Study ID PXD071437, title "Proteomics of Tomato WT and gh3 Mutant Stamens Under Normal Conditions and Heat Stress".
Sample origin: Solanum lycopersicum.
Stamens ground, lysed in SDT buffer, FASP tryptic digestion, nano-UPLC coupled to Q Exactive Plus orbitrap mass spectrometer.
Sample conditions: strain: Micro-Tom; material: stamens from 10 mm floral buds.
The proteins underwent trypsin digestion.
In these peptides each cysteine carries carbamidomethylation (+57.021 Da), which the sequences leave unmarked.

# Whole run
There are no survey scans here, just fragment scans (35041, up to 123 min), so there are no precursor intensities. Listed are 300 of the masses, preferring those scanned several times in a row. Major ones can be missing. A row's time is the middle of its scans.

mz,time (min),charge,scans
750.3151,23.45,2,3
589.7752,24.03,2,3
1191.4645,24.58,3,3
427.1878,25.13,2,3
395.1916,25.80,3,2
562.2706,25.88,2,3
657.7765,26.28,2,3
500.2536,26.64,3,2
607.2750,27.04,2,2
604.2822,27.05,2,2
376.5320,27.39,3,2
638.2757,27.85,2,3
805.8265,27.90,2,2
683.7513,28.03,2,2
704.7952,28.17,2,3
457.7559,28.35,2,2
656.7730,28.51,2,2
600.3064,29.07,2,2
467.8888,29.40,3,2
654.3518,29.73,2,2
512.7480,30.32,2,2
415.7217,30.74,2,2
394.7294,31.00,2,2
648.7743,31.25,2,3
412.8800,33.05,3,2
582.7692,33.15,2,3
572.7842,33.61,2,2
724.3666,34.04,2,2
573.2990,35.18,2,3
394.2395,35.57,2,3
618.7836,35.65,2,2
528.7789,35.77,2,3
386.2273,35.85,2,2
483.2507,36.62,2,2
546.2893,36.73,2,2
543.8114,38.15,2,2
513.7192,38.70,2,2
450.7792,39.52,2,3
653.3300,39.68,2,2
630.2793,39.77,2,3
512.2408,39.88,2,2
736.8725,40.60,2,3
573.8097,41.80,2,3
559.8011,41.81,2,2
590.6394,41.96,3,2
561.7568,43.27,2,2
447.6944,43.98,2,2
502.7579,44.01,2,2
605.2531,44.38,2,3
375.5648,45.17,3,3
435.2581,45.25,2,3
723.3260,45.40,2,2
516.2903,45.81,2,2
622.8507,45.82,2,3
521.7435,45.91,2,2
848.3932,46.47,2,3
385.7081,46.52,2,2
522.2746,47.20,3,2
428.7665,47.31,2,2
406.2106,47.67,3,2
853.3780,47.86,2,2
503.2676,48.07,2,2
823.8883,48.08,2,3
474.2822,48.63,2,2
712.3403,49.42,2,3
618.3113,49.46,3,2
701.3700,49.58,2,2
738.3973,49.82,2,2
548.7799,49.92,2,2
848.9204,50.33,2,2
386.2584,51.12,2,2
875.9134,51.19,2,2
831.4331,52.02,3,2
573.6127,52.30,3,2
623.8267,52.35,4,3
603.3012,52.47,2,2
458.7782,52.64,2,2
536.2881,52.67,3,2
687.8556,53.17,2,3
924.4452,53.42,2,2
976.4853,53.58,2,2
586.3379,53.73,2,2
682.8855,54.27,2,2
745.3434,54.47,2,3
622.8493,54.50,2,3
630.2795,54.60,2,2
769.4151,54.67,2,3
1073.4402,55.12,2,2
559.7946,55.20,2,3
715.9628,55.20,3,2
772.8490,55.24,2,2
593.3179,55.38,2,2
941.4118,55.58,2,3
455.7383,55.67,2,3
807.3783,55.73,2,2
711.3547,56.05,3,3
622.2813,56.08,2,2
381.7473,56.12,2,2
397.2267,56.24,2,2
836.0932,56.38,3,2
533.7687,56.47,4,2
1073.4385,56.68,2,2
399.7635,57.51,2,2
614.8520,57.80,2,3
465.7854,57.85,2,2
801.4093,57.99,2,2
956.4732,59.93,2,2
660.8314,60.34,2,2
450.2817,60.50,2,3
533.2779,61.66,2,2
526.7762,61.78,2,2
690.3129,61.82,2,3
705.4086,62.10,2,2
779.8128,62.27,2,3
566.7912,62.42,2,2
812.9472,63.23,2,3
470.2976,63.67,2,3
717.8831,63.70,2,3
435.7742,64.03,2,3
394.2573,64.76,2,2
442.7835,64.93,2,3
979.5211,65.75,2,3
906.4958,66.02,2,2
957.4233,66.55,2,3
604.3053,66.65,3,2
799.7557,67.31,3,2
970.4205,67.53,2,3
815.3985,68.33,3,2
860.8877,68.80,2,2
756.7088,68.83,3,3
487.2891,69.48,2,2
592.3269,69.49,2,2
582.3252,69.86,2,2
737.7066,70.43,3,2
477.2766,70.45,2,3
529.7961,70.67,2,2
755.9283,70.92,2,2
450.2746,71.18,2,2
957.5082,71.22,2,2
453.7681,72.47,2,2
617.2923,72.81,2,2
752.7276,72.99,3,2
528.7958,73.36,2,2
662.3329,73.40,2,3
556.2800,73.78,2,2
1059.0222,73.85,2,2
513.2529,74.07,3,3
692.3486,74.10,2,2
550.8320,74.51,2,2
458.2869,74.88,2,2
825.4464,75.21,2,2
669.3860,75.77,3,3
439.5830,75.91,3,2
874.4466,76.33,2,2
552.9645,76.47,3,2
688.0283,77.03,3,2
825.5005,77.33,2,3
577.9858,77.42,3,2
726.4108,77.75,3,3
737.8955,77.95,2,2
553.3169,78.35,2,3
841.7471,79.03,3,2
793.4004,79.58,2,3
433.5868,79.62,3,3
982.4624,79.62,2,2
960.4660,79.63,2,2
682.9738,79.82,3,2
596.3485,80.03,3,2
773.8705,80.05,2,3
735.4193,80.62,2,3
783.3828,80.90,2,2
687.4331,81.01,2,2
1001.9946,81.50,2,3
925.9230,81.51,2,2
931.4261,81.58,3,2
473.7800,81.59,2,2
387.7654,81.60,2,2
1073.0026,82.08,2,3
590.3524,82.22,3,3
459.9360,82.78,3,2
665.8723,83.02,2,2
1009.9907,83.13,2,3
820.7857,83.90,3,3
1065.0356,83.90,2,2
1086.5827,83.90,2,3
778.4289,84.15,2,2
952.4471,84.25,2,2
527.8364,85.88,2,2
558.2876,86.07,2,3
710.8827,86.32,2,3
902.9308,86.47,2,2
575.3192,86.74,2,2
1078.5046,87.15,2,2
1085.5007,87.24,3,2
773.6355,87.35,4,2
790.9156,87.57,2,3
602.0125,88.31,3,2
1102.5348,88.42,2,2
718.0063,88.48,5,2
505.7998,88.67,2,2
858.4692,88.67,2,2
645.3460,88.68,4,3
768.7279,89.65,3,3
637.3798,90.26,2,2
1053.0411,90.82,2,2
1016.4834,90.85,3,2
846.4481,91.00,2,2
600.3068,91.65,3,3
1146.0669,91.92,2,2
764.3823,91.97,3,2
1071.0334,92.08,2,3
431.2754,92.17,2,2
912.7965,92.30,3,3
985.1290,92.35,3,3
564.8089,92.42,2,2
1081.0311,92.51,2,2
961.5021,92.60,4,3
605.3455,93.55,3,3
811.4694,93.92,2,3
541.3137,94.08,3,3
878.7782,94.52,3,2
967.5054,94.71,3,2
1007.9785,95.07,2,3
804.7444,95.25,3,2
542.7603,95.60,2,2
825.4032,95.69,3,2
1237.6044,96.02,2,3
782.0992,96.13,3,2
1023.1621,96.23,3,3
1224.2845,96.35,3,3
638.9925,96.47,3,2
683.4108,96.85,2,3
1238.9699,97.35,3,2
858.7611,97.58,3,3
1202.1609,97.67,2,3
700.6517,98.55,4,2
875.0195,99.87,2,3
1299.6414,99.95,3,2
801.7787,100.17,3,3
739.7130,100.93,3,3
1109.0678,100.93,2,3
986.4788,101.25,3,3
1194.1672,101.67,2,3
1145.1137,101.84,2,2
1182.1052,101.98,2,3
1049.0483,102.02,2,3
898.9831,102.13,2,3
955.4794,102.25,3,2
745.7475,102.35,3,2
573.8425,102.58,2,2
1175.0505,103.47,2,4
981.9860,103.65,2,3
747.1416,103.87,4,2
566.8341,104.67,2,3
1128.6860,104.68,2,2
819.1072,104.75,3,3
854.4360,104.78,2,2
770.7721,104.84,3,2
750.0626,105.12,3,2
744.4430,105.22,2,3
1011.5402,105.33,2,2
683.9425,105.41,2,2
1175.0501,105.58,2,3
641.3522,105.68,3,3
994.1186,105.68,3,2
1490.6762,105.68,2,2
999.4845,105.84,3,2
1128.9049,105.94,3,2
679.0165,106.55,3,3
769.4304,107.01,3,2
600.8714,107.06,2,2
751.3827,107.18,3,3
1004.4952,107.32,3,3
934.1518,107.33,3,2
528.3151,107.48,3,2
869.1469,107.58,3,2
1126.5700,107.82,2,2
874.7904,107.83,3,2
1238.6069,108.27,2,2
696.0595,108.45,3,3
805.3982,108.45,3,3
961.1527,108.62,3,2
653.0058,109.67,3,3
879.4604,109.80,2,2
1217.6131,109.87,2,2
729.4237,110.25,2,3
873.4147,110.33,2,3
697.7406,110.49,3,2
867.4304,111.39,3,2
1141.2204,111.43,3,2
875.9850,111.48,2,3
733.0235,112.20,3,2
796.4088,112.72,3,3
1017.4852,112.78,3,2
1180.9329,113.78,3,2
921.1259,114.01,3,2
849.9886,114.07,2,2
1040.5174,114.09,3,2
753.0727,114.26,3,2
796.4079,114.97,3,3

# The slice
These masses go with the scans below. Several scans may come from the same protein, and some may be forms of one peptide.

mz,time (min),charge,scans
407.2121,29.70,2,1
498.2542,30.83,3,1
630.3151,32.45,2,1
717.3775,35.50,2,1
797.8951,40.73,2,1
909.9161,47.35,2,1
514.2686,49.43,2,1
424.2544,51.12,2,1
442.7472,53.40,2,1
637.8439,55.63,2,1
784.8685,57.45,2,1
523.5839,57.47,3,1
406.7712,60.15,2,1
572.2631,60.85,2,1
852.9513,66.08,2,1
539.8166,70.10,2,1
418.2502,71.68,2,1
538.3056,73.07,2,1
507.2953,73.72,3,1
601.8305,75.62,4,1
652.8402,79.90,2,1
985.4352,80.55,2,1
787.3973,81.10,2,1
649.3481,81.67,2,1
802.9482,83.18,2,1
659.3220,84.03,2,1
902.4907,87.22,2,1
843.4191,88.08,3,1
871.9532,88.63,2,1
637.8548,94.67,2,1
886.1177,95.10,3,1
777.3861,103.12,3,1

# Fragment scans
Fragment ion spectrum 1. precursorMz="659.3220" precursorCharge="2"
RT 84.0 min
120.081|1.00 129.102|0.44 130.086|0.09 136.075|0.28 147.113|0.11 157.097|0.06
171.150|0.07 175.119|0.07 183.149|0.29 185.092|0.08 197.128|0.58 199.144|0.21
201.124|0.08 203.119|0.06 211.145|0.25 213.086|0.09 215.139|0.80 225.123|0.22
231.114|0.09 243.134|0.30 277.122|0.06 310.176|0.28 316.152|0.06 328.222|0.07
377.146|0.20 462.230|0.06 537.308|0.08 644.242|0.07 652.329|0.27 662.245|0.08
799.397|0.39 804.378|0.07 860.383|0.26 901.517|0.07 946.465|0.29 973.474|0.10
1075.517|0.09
Sequence: ELEFFDNIYK
Certainty: confident
Fragment annotation: 147.113: y1; 310.176: y2; 537.308: y4; 652.329: y5; 799.397: y6; 946.465: y7; 1075.517: y8; 243.134: b2; 129.102: y1-H2O; 130.086: y1-NH3; 225.123: b2-H2O; 215.139: a2; 377.146: FDN internal; 120.081: immonium F; 136.075: immonium Y

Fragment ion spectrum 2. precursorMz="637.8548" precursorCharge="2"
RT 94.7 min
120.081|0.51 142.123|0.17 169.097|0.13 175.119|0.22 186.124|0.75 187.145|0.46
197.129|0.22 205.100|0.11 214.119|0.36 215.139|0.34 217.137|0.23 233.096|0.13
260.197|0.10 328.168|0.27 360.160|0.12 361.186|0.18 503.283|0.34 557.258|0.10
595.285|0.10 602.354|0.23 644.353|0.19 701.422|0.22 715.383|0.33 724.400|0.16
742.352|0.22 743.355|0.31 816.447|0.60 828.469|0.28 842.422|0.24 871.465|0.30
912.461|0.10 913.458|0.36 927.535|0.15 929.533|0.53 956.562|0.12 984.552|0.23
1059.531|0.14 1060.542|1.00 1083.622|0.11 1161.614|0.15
Sequence: LTMLDVVNELK
Certainty: confident
Fragment annotation: 260.197: y2; 503.283: y4; 602.354: y5; 701.422: y6; 816.447: y7; 929.533: y8; 1161.614: y10; 215.139: b2; 197.129: b2-H2O; 328.168: b3-H2O; 187.145: a2; 360.160: MLD internal
Probable second peptide in the scan: LRDEPLFLVLAQNVQR (3+), giving 175.119: y1; 644.353: y5; 715.383: y6; 724.400: b6; 828.469: y7; 871.465: b7; 927.535: y8; 984.552: b8; 1083.622: b9

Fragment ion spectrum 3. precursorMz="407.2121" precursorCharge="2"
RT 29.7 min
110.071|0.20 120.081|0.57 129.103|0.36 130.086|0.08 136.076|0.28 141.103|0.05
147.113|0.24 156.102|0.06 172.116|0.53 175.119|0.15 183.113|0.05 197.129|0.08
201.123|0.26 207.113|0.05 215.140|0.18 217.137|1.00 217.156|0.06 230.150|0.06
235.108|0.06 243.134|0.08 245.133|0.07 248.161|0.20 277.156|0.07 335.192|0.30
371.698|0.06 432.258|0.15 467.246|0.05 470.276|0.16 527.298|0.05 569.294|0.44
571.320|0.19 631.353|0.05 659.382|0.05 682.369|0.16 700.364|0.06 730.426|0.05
Sequence: MIYASTK
Certainty: confident
Fragment annotation: 147.113: y1; 248.161: y2; 335.192: y3; 569.294: y5; 682.369: y6; 245.133: b2; 129.103: y1-H2O; 130.086: y1-NH3; 230.150: y2-H2O; 217.137: a2; 207.113: YA-CO internal; 235.108: YA internal; 277.156: IY internal; 136.076: immonium Y

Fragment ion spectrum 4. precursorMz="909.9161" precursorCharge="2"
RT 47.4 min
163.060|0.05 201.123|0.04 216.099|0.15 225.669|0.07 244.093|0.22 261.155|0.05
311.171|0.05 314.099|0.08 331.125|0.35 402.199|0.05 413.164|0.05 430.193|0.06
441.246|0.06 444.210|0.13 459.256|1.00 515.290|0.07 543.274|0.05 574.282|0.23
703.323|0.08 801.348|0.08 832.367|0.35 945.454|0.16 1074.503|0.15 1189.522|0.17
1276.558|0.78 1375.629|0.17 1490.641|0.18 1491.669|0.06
Sequence: LSQDVSDEIEEDPTGGK
Certainty: confident
Fragment annotation: 261.155: y3; 459.256: y5; 574.282: y6; 703.323: y7; 832.367: y8; 945.454: y9; 1074.503: y10; 1189.522: y11; 1276.558: y12; 1375.629: y13; 1490.641: y14; 201.123: b2; 444.210: b4; 543.274: b5; 441.246: y5-H2O; 801.348: y15-NH3^2; 311.171: b3-H2O; 216.099: SQ internal; 244.093: QD internal; 331.125: SQD internal; 430.193: SQDV internal

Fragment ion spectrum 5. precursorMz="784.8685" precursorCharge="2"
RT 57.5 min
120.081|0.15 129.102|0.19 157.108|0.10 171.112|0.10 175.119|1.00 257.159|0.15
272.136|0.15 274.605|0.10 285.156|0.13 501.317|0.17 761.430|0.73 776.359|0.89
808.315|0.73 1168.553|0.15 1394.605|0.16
Sequence: RDEEYDSMIGVVR
Certainty: fairly confident
Fragment annotation: 175.119: y1; 761.430: y7; 1168.553: y10; 272.136: b2; 808.315: b6; 1394.605: b12; 157.108: y1-H2O; 257.159: y2-NH3; 776.359: precursor-NH3^2; 171.112: IG internal

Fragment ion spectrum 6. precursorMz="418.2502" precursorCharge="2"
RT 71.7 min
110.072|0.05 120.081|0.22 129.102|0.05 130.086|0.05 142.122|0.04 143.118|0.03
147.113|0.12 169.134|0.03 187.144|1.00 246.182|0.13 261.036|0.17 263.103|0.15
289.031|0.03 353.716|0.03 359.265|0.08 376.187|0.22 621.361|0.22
Sequence: TIFDIVK
Certainty: fairly confident
Fragment annotation: 147.113: y1; 246.182: y2; 359.265: y3; 621.361: y5; 129.102: y1-H2O; 130.086: y1-NH3; 187.144: a2; 263.103: FD internal; 376.187: IFD internal; 120.081: immonium F

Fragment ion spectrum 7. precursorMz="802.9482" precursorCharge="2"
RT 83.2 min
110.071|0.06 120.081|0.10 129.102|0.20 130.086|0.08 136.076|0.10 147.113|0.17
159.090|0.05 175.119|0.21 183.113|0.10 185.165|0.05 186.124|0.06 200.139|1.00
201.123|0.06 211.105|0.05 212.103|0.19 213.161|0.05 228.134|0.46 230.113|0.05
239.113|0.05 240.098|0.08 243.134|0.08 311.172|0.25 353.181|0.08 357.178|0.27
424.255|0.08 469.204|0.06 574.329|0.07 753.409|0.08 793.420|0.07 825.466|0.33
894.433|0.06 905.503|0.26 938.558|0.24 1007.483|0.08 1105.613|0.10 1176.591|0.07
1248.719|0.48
Sequence: NIEPNVISYTTLIK
Certainty: fairly confident
Fragment annotation: 147.113: y1; 825.466: y7; 938.558: y8; 1248.719: y11; 228.134: b2; 357.178: b3; 129.102: y1-H2O; 130.086: y1-NH3; 211.105: b2-NH3; 200.139: a2; 183.113: IS-H2O internal; 185.165: VI-CO internal; 201.123: IS internal; 212.103: PN internal; 213.161: VI internal; 243.134: IE internal; 311.172: PNV internal; 424.255: PNVI internal; 136.076: immonium Y

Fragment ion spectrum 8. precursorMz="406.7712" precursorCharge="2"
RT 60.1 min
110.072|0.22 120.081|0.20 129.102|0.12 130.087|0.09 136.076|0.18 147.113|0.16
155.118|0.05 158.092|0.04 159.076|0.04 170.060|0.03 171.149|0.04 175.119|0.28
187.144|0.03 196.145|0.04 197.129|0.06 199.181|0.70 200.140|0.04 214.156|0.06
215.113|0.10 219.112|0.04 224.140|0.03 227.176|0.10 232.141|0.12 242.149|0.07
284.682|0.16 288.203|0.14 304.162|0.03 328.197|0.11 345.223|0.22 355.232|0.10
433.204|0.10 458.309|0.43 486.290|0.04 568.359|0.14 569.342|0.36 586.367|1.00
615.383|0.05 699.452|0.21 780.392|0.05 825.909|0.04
Sequence: IIQILGR
Certainty: confident
Fragment annotation: 175.119: y1; 232.141: y2; 345.223: y3; 458.309: y4; 586.367: y5; 699.452: y6; 227.176: b2; 355.232: b3; 158.092: y1-NH3; 215.113: y2-NH3; 328.197: y3-NH3; 569.342: y5-NH3; 199.181: a2; 214.156: IQ-CO internal; 242.149: IQ internal

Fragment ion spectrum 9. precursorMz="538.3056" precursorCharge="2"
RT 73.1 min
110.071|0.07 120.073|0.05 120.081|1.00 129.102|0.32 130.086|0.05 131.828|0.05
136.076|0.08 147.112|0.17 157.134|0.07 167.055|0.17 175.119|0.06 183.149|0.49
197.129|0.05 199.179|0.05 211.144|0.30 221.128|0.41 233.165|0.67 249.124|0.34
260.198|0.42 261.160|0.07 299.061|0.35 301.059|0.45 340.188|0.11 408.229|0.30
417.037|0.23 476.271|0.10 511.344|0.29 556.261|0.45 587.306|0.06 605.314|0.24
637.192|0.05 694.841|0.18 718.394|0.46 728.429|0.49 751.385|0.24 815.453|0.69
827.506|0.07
Sequence: IFPLETDLK
Certainty: confident
Fragment annotation: 147.112: y1; 260.198: y2; 476.271: y4; 605.314: y5; 718.394: y6; 815.453: y7; 408.229: y7^2; 261.160: b2; 129.102: y1-H2O; 130.086: y1-NH3; 587.306: y5-H2O; 233.165: a2; 183.149: PL-CO internal; 211.144: PL internal; 340.188: PLE internal; 556.261: PLETD internal; 120.081: immonium F

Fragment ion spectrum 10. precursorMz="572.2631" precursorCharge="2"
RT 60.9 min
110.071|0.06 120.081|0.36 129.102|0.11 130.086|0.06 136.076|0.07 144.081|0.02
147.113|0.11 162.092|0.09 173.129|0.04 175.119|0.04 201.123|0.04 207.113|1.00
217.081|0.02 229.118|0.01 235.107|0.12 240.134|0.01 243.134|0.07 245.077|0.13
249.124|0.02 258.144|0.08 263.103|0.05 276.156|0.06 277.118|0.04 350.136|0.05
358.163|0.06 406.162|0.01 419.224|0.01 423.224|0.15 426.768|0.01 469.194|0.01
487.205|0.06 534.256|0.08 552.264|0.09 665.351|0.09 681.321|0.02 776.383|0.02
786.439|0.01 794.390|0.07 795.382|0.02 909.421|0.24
Sequence: SFDEIEFEK
Certainty: confident
Fragment annotation: 147.113: y1; 276.156: y2; 423.224: y3; 552.264: y4; 665.351: y5; 794.390: y6; 909.421: y7; 235.107: b2; 350.136: b3; 129.102: y1-H2O; 130.086: y1-NH3; 258.144: y2-H2O; 534.256: y4-H2O; 776.383: y6-H2O; 207.113: a2; 217.081: DE-CO internal; 243.134: EI internal; 245.077: DE internal; 249.124: EF-CO internal; 263.103: FD internal; 277.118: EF internal; 358.163: DEI internal; 406.162: EFE internal; 487.205: DEIE internal; 120.081: immonium F

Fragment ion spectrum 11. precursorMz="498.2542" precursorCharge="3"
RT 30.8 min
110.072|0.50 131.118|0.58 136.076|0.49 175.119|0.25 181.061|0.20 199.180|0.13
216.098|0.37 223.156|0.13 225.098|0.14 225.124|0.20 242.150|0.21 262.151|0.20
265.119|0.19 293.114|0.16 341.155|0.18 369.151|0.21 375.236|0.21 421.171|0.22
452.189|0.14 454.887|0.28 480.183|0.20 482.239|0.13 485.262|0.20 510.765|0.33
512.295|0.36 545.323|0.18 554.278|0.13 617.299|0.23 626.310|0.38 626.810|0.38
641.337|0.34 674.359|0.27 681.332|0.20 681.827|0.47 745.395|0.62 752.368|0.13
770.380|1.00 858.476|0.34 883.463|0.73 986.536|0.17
Sequence: LQGSSHIEEHLSR
Certainty: confident
Fragment annotation: 175.119: y1; 262.151: y2; 375.236: y3; 512.295: y4; 641.337: y5; 770.380: y6; 883.463: y7; 510.765: y8^2; 554.278: y9^2; 626.310: y11^2; 242.150: b2; 752.368: y6-H2O; 617.299: y11-H2O^2; 681.332: y12-H2O^2; 681.827: y12-NH3^2; 225.124: b2-NH3; 225.098: SH internal; 369.151: GSSH internal; 110.072: immonium H; 626.810: y11^2+i

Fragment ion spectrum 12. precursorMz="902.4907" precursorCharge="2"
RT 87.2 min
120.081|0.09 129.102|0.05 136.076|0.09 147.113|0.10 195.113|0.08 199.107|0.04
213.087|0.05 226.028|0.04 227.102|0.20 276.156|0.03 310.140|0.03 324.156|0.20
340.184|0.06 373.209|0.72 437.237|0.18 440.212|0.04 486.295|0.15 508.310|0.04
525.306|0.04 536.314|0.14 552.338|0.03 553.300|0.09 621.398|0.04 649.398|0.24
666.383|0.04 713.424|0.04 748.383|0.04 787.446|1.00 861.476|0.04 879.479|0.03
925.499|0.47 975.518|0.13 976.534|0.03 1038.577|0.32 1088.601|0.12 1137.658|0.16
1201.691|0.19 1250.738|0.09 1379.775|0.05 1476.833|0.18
Sequence: ETPPELVLPDNILPEK
Certainty: confident
Fragment annotation: 147.113: y1; 276.156: y2; 373.209: y3; 486.295: y4; 713.424: y6; 925.499: y8; 1038.577: y9; 1137.658: y10; 1250.738: y11; 1379.775: y12; 1476.833: y13; 787.446: y14^2; 879.479: b8; 976.534: b9; 129.102: y1-H2O; 213.087: b2-H2O; 310.140: b3-H2O; 748.383: b7-H2O; 861.476: b8-H2O; 195.113: PP internal; 199.107: TP internal; 227.102: PE internal; 324.156: PPE internal; 437.237: PPEL internal; 440.212: LPDN internal; 552.338: PELVL internal; 553.300: PDNIL internal

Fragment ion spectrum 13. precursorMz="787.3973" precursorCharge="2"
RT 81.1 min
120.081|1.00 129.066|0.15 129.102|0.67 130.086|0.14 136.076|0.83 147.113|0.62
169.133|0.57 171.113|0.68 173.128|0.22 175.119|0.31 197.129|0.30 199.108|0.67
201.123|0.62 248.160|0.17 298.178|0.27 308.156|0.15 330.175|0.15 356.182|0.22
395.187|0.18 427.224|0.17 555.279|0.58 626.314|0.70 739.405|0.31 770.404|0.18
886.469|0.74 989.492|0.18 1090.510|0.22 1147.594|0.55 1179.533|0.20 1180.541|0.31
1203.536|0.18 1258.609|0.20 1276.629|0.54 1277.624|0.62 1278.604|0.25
Sequence: TPVENFFLAGSYTK
Certainty: confident
Fragment annotation: 147.113: y1; 248.160: y2; 555.279: y5; 626.314: y6; 739.405: y7; 886.469: y8; 1147.594: y10; 1276.629: y11; 199.108: b2; 298.178: b3; 427.224: b4; 129.102: y1-H2O; 130.086: y1-NH3; 1258.609: y11-H2O; 171.113: a2; 129.066: AG internal; 169.133: PV-CO internal; 197.129: PV internal; 120.081: immonium F; 136.076: immonium Y; 1277.624: y11+i

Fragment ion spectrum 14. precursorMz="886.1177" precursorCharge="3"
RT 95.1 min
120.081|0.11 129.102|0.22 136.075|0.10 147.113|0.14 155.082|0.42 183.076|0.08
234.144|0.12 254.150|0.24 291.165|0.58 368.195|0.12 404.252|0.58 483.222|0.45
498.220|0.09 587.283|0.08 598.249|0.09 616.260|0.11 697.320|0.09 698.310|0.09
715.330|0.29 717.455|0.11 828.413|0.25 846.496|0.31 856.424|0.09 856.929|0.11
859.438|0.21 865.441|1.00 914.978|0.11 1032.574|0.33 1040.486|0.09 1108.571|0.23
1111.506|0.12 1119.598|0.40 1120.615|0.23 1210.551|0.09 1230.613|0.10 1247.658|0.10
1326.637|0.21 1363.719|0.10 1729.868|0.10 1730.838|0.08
Sequence: EAQDTAVLVPGVNDQSWETLVIGSK
Certainty: confident
Fragment annotation: 147.113: y1; 234.144: y2; 291.165: y3; 404.252: y4; 717.455: y7; 846.496: y8; 1032.574: y9; 1119.598: y10; 1247.658: y11; 1729.868: y16; 865.441: y16^2; 914.978: y17^2; 616.260: b6; 715.330: b7; 828.413: b8; 129.102: y1-H2O; 856.424: y16-H2O^2; 856.929: y16-NH3^2; 183.076: b2-H2O; 598.249: b6-H2O; 697.320: b7-H2O; 698.310: b7-NH3; 155.082: PG internal; 254.150: VPG internal; 368.195: PGVN internal; 483.222: PGVND internal

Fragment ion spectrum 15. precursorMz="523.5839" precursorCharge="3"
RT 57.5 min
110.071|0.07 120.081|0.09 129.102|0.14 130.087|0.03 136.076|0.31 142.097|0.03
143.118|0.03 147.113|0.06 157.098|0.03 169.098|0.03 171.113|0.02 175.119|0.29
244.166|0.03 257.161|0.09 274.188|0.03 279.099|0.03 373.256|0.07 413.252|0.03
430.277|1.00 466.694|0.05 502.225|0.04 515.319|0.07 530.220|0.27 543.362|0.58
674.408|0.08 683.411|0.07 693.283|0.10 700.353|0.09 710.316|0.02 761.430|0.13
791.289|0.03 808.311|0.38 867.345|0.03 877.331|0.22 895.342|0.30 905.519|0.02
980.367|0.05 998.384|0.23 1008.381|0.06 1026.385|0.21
Same neutral mass as scan 5, in a different charge state and at about the same time. Recurring here: that scan's b6, y1 and y7.
Sequence: RDEEYDSMIGVVR
Certainty: confident
Fragment annotation: 175.119: y1; 274.188: y2; 373.256: y3; 430.277: y4; 543.362: y5; 674.408: y6; 761.430: y7; 530.220: b4; 693.283: b5; 808.311: b6; 895.342: b7; 1026.385: b8; 257.161: y2-NH3; 413.252: y4-NH3; 791.289: b6-NH3; 877.331: b7-H2O; 1008.381: b8-H2O; 502.225: a4; 867.345: a7; 998.384: a8; 129.102: GV-CO internal; 143.118: IG-CO internal; 157.098: GV internal; 171.113: IG internal; 279.099: YD internal; 136.076: immonium Y

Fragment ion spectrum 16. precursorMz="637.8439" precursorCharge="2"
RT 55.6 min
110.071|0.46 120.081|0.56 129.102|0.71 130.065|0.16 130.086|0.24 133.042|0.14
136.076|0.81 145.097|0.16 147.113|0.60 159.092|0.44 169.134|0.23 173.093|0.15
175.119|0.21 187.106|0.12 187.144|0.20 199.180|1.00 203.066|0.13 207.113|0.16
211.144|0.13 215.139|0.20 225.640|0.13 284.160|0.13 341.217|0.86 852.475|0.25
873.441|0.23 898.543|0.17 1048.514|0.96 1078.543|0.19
Sequence: unidentified

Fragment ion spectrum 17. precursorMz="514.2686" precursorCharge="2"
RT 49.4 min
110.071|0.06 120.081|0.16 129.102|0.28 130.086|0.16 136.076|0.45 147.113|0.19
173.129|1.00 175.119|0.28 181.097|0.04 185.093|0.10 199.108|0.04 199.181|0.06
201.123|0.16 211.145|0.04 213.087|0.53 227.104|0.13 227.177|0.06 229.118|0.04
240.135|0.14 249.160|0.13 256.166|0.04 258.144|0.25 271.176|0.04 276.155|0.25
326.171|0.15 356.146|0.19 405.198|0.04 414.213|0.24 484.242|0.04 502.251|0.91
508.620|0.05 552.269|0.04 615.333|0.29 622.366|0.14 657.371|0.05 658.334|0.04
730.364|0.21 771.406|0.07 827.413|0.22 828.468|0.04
Sequence: SLPDIPEEK
Certainty: confident
Fragment annotation: 147.113: y1; 276.155: y2; 405.198: y3; 502.251: y4; 615.333: y5; 730.364: y6; 827.413: y7; 414.213: y7^2; 201.123: b2; 129.102: y1-H2O; 130.086: y1-NH3; 258.144: y2-H2O; 484.242: y4-H2O; 173.129: a2; 185.093: PD-CO internal; 199.108: PE-CO internal; 211.145: LP internal; 213.087: PD internal; 227.104: PE internal; 229.118: DI internal; 326.171: LPD internal; 356.146: PEE internal; 552.269: PDIPE internal

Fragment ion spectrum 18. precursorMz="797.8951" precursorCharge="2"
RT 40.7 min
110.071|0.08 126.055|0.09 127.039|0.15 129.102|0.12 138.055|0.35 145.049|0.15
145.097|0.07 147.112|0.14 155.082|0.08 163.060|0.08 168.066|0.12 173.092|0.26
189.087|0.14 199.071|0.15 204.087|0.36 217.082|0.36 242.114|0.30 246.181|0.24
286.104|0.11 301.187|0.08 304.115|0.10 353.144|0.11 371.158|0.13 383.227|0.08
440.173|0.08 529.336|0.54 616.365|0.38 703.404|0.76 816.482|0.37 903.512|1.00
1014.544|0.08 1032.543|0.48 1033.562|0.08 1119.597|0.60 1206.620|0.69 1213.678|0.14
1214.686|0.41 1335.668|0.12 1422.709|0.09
Sequence: ATSESSESLSSPSVVK
Certainty: confident
Fragment annotation: 147.112: y1; 246.181: y2; 529.336: y5; 616.365: y6; 703.404: y7; 816.482: y8; 903.512: y9; 1032.543: y10; 1119.597: y11; 1206.620: y12; 1335.668: y13; 1422.709: y14; 173.092: b2; 129.102: y1-H2O; 1014.544: y10-H2O; 155.082: b2-H2O; 242.114: b3-H2O; 371.158: b4-H2O; 145.097: a2; 189.087: TS internal; 199.071: SE-H2O internal; 217.082: SE internal; 286.104: SES-H2O internal; 304.115: SES internal; 383.227: PSVV internal

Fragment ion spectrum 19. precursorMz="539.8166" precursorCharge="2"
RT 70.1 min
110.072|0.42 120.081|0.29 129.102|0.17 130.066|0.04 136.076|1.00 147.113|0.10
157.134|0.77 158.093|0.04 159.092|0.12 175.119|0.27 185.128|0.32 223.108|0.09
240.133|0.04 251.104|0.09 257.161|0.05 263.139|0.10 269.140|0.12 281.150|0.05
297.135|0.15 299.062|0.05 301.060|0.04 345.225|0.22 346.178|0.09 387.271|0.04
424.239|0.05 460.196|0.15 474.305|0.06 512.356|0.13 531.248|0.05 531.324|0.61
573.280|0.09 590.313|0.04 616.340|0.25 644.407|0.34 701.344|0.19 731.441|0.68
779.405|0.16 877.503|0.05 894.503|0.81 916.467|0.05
Sequence: AIYSLGSIVR
Certainty: confident
Fragment annotation: 175.119: y1; 387.271: y3; 474.305: y4; 531.324: y5; 644.407: y6; 731.441: y7; 894.503: y8; 185.128: b2; 158.093: y1-NH3; 257.161: y2-NH3; 157.134: a2; 223.108: YS-CO internal; 251.104: YS internal; 136.076: immonium Y

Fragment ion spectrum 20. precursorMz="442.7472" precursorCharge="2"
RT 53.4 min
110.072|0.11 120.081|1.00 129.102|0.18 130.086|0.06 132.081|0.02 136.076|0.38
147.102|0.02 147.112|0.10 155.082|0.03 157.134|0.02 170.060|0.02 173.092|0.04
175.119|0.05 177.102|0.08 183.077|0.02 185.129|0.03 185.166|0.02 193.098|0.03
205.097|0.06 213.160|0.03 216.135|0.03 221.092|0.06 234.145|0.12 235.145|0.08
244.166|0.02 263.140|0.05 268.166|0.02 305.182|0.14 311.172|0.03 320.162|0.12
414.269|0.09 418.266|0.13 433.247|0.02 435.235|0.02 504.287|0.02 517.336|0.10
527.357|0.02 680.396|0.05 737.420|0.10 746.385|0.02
Sequence: FGYVLASK
Certainty: confident
Fragment annotation: 147.112: y1; 234.145: y2; 305.182: y3; 418.266: y4; 517.336: y5; 680.396: y6; 737.420: y7; 205.097: b2; 129.102: y1-H2O; 130.086: y1-NH3; 216.135: y2-H2O; 177.102: a2; 157.134: LA-CO internal; 185.129: LA internal; 185.166: VL-CO internal; 193.098: GY-CO internal; 213.160: VL internal; 221.092: GY internal; 235.145: YV-CO internal; 263.140: YV internal; 320.162: GYV internal; 433.247: GYVL internal; 120.081: immonium F; 136.076: immonium Y

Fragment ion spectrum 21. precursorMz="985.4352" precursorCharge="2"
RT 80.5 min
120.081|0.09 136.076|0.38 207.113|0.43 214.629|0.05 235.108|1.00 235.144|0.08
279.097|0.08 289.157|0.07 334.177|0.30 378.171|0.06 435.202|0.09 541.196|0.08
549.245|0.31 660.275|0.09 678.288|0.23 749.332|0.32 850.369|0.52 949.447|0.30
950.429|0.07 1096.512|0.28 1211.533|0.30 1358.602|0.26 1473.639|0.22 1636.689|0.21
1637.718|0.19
Sequence: YAVYDFDFVTAENCQK
Certainty: confident
Fragment annotation: 435.202: y3; 549.245: y4; 678.288: y5; 749.332: y6; 850.369: y7; 949.447: y8; 1096.512: y9; 1211.533: y10; 1358.602: y11; 1473.639: y12; 1636.689: y13; 235.108: b2; 334.177: b3; 660.275: y5-H2O; 207.113: a2; 279.097: YD internal; 541.196: YDFD internal; 120.081: immonium F; 136.076: immonium Y

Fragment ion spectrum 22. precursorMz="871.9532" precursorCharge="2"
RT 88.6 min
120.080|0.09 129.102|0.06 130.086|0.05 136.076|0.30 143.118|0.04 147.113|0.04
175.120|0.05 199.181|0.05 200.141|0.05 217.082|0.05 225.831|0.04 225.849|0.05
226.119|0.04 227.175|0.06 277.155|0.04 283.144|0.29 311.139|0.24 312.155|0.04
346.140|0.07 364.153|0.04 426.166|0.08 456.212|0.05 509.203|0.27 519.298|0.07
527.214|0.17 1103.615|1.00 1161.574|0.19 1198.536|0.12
Sequence: YFDTIPVTSSLCVLK
Certainty: fairly confident
Fragment annotation: 147.113: y1; 519.298: y4; 1103.615: y10; 311.139: b2; 426.166: b3; 527.214: b4; 129.102: y1-H2O; 130.086: y1-NH3; 509.203: b4-H2O; 283.144: a2; 217.082: DT internal; 346.140: FDT-H2O internal; 364.153: FDT internal; 120.080: immonium F; 136.076: immonium Y

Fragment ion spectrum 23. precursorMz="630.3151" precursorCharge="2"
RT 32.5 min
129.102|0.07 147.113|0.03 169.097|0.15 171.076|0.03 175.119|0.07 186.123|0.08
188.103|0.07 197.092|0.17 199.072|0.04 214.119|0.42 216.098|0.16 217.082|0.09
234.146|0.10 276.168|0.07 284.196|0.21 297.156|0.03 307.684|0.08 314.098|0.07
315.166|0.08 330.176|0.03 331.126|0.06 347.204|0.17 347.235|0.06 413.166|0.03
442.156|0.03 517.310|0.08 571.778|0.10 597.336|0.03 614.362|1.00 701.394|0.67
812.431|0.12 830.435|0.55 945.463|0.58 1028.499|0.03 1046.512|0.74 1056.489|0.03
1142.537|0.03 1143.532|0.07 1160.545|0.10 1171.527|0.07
Sequence: VNTDESPGIATR
Certainty: confident
Fragment annotation: 175.119: y1; 276.168: y2; 347.204: y3; 517.310: y5; 614.362: y6; 307.684: y6^2; 701.394: y7; 830.435: y8; 945.463: y9; 1046.512: y10; 1160.545: y11; 214.119: b2; 315.166: b3; 330.176: y3-NH3; 597.336: y6-NH3; 812.431: y8-H2O; 1028.499: y10-H2O; 1142.537: y11-H2O; 1143.532: y11-NH3; 571.778: y11-H2O^2; 197.092: b2-NH3; 297.156: b3-H2O; 413.166: b4-NH3; 186.123: a2; 188.103: NT-CO internal; 199.072: TD-H2O internal; 216.098: NT internal; 217.082: TD internal; 331.126: NTD internal

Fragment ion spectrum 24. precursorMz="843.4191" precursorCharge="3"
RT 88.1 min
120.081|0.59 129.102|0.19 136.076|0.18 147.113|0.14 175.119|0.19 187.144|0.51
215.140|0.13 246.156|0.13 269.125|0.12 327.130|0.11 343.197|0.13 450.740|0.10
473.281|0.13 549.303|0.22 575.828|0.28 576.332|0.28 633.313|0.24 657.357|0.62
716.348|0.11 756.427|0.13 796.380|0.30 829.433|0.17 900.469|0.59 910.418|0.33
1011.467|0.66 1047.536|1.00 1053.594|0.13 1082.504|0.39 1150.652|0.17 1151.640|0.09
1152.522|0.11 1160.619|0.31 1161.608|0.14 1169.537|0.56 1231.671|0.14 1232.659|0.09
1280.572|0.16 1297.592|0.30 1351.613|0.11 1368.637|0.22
Sequence: KLTDEEIAFIAQSATNYCNLAR
Certainty: confident
Fragment annotation: 175.119: y1; 246.156: y2; 473.281: y4; 633.313: y5; 796.380: y6; 910.418: y7; 1011.467: y8; 1082.504: y9; 1169.537: y10; 1297.592: y11; 1368.637: y12; 716.348: b6; 829.433: b7; 900.469: b8; 450.740: b8^2; 1047.536: b9; 1160.619: b10; 1231.671: b11; 1152.522: y10-NH3; 1280.572: y11-NH3; 1351.613: y12-NH3; 187.144: LT-CO internal; 215.140: LT internal; 120.081: immonium F; 136.076: immonium Y

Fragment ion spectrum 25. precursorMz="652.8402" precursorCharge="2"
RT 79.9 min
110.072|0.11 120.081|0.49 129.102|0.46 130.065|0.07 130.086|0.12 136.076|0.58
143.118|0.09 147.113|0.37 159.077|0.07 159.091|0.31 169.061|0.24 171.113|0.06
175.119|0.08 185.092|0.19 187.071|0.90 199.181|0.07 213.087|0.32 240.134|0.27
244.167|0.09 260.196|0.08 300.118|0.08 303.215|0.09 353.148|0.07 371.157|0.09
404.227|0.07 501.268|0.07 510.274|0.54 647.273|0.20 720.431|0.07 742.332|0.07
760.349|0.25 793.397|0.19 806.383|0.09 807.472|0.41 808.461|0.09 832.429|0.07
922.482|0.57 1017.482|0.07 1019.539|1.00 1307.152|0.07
Sequence: EGVPDSAFELLK
Certainty: confident
Fragment annotation: 147.113: y1; 260.196: y2; 720.431: y6; 807.472: y7; 404.227: y7^2; 922.482: y8; 1019.539: y9; 510.274: y9^2; 187.071: b2; 129.102: y1-H2O; 130.086: y1-NH3; 501.268: y9-H2O^2; 169.061: b2-H2O; 159.077: a2; 185.092: PD-CO internal; 213.087: PD internal; 300.118: PDS internal; 371.157: PDSA internal; 120.081: immonium F

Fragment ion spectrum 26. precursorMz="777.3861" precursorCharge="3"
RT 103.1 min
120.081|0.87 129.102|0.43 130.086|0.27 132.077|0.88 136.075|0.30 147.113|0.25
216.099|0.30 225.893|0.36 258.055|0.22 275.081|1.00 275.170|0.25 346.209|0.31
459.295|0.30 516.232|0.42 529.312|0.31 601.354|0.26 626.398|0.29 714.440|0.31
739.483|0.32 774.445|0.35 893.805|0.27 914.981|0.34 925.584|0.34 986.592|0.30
Sequence: NCNIDFSSYDKVLDSLLAAGK
Certainty: fairly confident
Fragment annotation: 147.113: y1; 275.170: y3; 346.209: y4; 459.295: y5; 774.445: y8; 986.592: y10; 914.981: y17^2; 275.081: b2; 129.102: y1-H2O; 130.086: y1-NH3; 258.055: b2-NH3; 120.081: immonium F; 136.075: immonium Y

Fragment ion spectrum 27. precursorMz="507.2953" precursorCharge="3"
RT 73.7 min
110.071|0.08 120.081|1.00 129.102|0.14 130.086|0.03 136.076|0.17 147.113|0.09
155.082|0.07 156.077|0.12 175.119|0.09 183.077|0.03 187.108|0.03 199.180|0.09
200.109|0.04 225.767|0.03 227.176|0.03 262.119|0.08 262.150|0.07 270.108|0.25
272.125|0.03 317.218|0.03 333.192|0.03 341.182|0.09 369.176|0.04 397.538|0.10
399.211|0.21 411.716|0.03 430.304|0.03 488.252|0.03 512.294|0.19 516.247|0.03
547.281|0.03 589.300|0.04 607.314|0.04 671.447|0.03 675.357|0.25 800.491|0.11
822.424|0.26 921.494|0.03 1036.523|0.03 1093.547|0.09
Sequence: KFTETIELQIGLK
Certainty: fairly confident
Fragment annotation: 147.113: y1; 317.218: y3; 430.304: y4; 671.447: y6; 800.491: y7; 607.314: b5; 129.102: y1-H2O; 130.086: y1-NH3; 488.252: b4-H2O; 589.300: b5-H2O; 120.081: immonium F

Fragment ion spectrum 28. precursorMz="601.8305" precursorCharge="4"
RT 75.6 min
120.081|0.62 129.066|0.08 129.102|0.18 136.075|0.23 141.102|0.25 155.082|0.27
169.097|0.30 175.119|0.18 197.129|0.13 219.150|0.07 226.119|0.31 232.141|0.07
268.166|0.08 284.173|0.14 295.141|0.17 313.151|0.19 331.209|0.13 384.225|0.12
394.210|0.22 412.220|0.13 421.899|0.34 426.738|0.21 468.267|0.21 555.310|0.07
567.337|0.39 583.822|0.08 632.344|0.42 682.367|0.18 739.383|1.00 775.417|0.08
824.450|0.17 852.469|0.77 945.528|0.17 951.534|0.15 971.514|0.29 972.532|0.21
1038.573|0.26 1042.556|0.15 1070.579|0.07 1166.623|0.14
Sequence: APVVDKDVFVAPGASVIGDVHVGR
Certainty: confident
Fragment annotation: 175.119: y1; 232.141: y2; 331.209: y3; 468.267: y4; 567.337: y5; 284.173: y5^2; 682.367: y6; 739.383: y7; 852.469: y8; 426.738: y8^2; 951.534: y9; 1038.573: y10; 555.310: y11^2; 1166.623: y12; 583.822: y12^2; 632.344: y13^2; 421.899: y13^3; 169.097: b2; 268.166: b3; 824.450: b8; 971.514: b9; 1070.579: b10; 141.102: a2; 129.066: GA internal; 155.082: PG internal; 197.129: PV internal; 226.119: APG internal; 313.151: PGAS internal; 412.220: PGASV internal; 120.081: immonium F

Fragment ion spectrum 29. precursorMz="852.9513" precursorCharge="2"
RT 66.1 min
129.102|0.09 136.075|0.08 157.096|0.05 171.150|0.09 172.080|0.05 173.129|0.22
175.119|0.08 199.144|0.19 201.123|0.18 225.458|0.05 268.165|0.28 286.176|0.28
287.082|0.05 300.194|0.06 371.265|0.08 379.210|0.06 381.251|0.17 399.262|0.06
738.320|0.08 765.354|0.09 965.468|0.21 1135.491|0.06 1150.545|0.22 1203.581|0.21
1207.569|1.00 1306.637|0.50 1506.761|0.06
Sequence: VVSIVGGQSIEEQGFR
Certainty: confident
Fragment annotation: 175.119: y1; 379.210: y3; 765.354: y6; 965.468: y8; 1150.545: y10; 1207.569: y11; 1306.637: y12; 1506.761: y14; 199.144: b2; 286.176: b3; 399.262: b4; 268.165: b3-H2O; 381.251: b4-H2O; 171.150: a2; 371.265: a4; 129.102: VG-CO internal; 157.096: VG internal; 173.129: SI-CO internal; 201.123: SI internal; 300.194: VSI internal

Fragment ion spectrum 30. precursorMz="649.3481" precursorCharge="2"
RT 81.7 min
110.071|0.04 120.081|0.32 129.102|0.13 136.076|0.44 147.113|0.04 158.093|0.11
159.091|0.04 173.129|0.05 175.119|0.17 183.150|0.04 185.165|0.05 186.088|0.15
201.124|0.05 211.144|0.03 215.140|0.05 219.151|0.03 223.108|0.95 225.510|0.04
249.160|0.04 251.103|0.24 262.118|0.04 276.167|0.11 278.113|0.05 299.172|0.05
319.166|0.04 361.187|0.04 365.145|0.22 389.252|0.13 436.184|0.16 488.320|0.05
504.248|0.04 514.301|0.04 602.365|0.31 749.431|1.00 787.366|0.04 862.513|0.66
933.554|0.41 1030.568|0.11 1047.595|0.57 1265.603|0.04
Sequence: SYNALFNVITR
Certainty: confident
Fragment annotation: 175.119: y1; 276.167: y2; 389.252: y3; 488.320: y4; 602.365: y5; 749.431: y6; 862.513: y7; 933.554: y8; 1047.595: y9; 251.103: b2; 365.145: b3; 436.184: b4; 158.093: y1-NH3; 1030.568: y9-NH3; 223.108: a2; 186.088: NA internal; 215.140: IT internal; 262.118: FN internal; 278.113: YN internal; 299.172: NAL internal; 361.187: FNV internal; 120.081: immonium F; 136.076: immonium Y

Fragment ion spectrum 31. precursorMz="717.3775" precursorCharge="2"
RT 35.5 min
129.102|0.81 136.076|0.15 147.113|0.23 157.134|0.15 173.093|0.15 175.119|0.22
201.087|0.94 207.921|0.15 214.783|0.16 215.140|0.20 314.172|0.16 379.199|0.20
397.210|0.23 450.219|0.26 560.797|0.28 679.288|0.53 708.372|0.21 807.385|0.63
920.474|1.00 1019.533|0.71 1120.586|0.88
Sequence: EAITVIKNDSSEK
Certainty: confident
Fragment annotation: 147.113: y1; 450.219: y4; 679.288: y6; 807.385: y7; 920.474: y8; 1019.533: y9; 1120.586: y10; 560.797: y10^2; 201.087: b2; 314.172: b3; 129.102: y1-H2O; 397.210: b4-H2O; 173.093: a2; 708.372: precursor-H2O^2; 215.140: IT internal

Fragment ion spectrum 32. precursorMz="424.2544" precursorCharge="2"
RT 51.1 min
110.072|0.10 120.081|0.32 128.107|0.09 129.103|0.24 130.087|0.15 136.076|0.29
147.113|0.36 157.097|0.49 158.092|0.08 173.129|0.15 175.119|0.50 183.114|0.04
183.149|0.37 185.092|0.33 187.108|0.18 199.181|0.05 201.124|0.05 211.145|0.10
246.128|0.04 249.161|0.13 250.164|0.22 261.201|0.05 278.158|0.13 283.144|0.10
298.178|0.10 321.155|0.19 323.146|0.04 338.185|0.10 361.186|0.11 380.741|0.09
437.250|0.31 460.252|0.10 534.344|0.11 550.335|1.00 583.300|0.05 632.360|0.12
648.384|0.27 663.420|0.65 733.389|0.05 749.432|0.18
Sequence: SPILVYR
Certainty: fairly confident
Fragment annotation: 175.119: y1; 338.185: y2; 437.250: y3; 550.335: y4; 663.420: y5; 380.741: y6^2; 185.092: b2; 298.178: b3; 158.092: y1-NH3; 321.155: y2-NH3; 157.097: a2; 183.149: PI-CO internal; 211.145: PI internal; 136.076: immonium Y
Probable second peptide in the scan: ANHFLVQVADR (3+), giving 323.146: b3; 361.186: y3; 460.252: y4; 583.300: b5

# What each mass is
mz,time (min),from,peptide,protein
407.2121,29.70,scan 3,MIYASTK,ADF-H domain-containing protein (A0A3Q7HZN7)
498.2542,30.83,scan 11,LQGSSHIEEHLSR,Uncharacterized protein (A0A3Q7GAZ9)
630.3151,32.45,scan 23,VNTDESPGIATR,Thioredoxin domain-containing protein (A0A3Q7J583)
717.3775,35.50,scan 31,EAITVIKNDSSEK,Ribosomal protein (A0A3Q7E9H4)
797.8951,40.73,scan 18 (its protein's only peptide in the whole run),ATSESSESLSSPSVVK,Cyanobacterial aminoacyl-tRNA synthetase CAAD domain-containing protein (A0A3Q7GZK4) (rests on one peptide)
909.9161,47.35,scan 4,LSQDVSDEIEEDPTGGK,DNA damage-binding protein 1 (A0A3Q7G0H3)
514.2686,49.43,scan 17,SLPDIPEEK,Inositol-tetrakisphosphate 1-kinase (A0A3Q7GZJ6)
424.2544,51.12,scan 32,SPILVYR,-
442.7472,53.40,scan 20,FGYVLASK,Inositol-tetrakisphosphate 1-kinase (A0A3Q7GZJ6)
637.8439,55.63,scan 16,unknown,-
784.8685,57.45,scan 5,RDEEYDSMIGVVR,Uncharacterized protein (A0A3Q7GAZ9)
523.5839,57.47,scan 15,RDEEYDSMIGVVR,Uncharacterized protein (A0A3Q7GAZ9)
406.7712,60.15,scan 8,IIQILGR,Pentatricopeptide repeat-containing protein-mitochondrial domain-containing protein (A0A3Q7JU72)
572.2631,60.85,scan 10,SFDEIEFEK,Uncharacterized protein (A0A3Q7GAZ9)
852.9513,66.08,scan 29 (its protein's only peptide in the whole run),VVSIVGGQSIEEQGFR,DEAD-box ATP-dependent RNA helicase 21 (A0A3Q7F0N6) (rests on one peptide)
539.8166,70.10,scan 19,AIYSLGSIVR,Uncharacterized protein (A0A3Q7GAZ9)
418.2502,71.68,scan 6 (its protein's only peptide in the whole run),TIFDIVK,Uncharacterized protein (A0A3Q7F0H5) (rests on one peptide)
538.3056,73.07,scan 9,IFPLETDLK,Uncharacterized protein (A0A3Q7HYF4)
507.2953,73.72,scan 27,KFTETIELQIGLK,Ribosomal protein (A0A3Q7E9H4)
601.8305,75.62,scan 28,APVVDKDVFVAPGASVIGDVHVGR,Uncharacterized protein (A0A3Q7GAZ9)
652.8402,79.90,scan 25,EGVPDSAFELLK,Pentatricopeptide repeat-containing protein-mitochondrial domain-containing protein (A0A3Q7JU72)
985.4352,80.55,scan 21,YAVYDFDFVTAENCQK,ADF-H domain-containing protein (A0A3Q7HZN7)
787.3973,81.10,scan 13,TPVENFFLAGSYTK,ZDS
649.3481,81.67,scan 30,SYNALFNVITR,Pentatricopeptide repeat-containing protein-mitochondrial domain-containing protein (A0A3Q7JU72)
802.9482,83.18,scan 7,NIEPNVISYTTLIK,Pentatricopeptide repeat-containing protein-mitochondrial domain-containing protein (A0A3Q7JU72)
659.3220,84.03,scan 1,ELEFFDNIYK,ZDS
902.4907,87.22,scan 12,ETPPELVLPDNILPEK,Uncharacterized protein (A0A3Q7GAZ9)
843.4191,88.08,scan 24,KLTDEEIAFIAQSATNYCNLAR,Uncharacterized protein (A0A3Q7GAZ9)
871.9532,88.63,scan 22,YFDTIPVTSSLCVLK,DNA damage-binding protein 1 (A0A3Q7G0H3)
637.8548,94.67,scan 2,LTMLDVVNELK,Inositol-tetrakisphosphate 1-kinase (A0A3Q7GZJ6)
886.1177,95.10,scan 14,EAQDTAVLVPGVNDQSWETLVIGSK,Thioredoxin domain-containing protein (A0A3Q7J583)
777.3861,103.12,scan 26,NCNIDFSSYDKVLDSLLAAGK,Pentatricopeptide repeat-containing protein-mitochondrial domain-containing protein (A0A3Q7JU72)

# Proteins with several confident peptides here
- Scans 1 and 13: 2 peptides of Zeta-carotene desaturase, chloroplastic/chromoplastic (ZDS, Q9SE20). These scans cover residues 375-384 and 519-532 of its 588 residues.
- Scans 2, 17 and 20: 3 peptides of Inositol-tetrakisphosphate 1-kinase (LOC101262819, A0A3Q7GZJ6). These scans cover residues 8-15, 93-103 and 200-208 of its 317 residues.
- Scans 3 and 21: 2 peptides of ADF-H domain-containing protein (LOC101264752, A0A3Q7HZN7). These scans cover residues 67-82 and 101-107 of its 139 residues.
- Scans 4 and 22: 2 peptides of DNA damage-binding protein 1 (LOC101266504, A0A3Q7G0H3). These scans cover residues 325-339 and 1053-1069 of its 1175 residues.
- Scans 5, 10, 11, 12, 15, 19, 24 and 28: 7 peptides of Uncharacterized protein (A0A3Q7GAZ9). These scans cover residues 7-16, 29-41, 52-75, 191-212, 221-229 and 238-266 of its 273 residues.
- Scans 7, 8, 25, 26 and 30: 5 peptides of Pentatricopeptide repeat-containing protein-mitochondrial domain-containing protein (LOC101265514, A0A3Q7JU72). These scans cover residues 126-132, 192-202, 290-303, 491-502 and 645-665 of its 731 residues.
- Scans 14 and 23: 2 peptides of Thioredoxin domain-containing protein (LOC101249435, A0A3Q7J583). These scans cover residues 68-92 and 130-141 of its 179 residues.
- Scans 27 and 31: 2 peptides of Ribosomal protein (LOC101245686, A0A3Q7E9H4). These scans cover residues 17-29 and 32-44 of its 222 residues.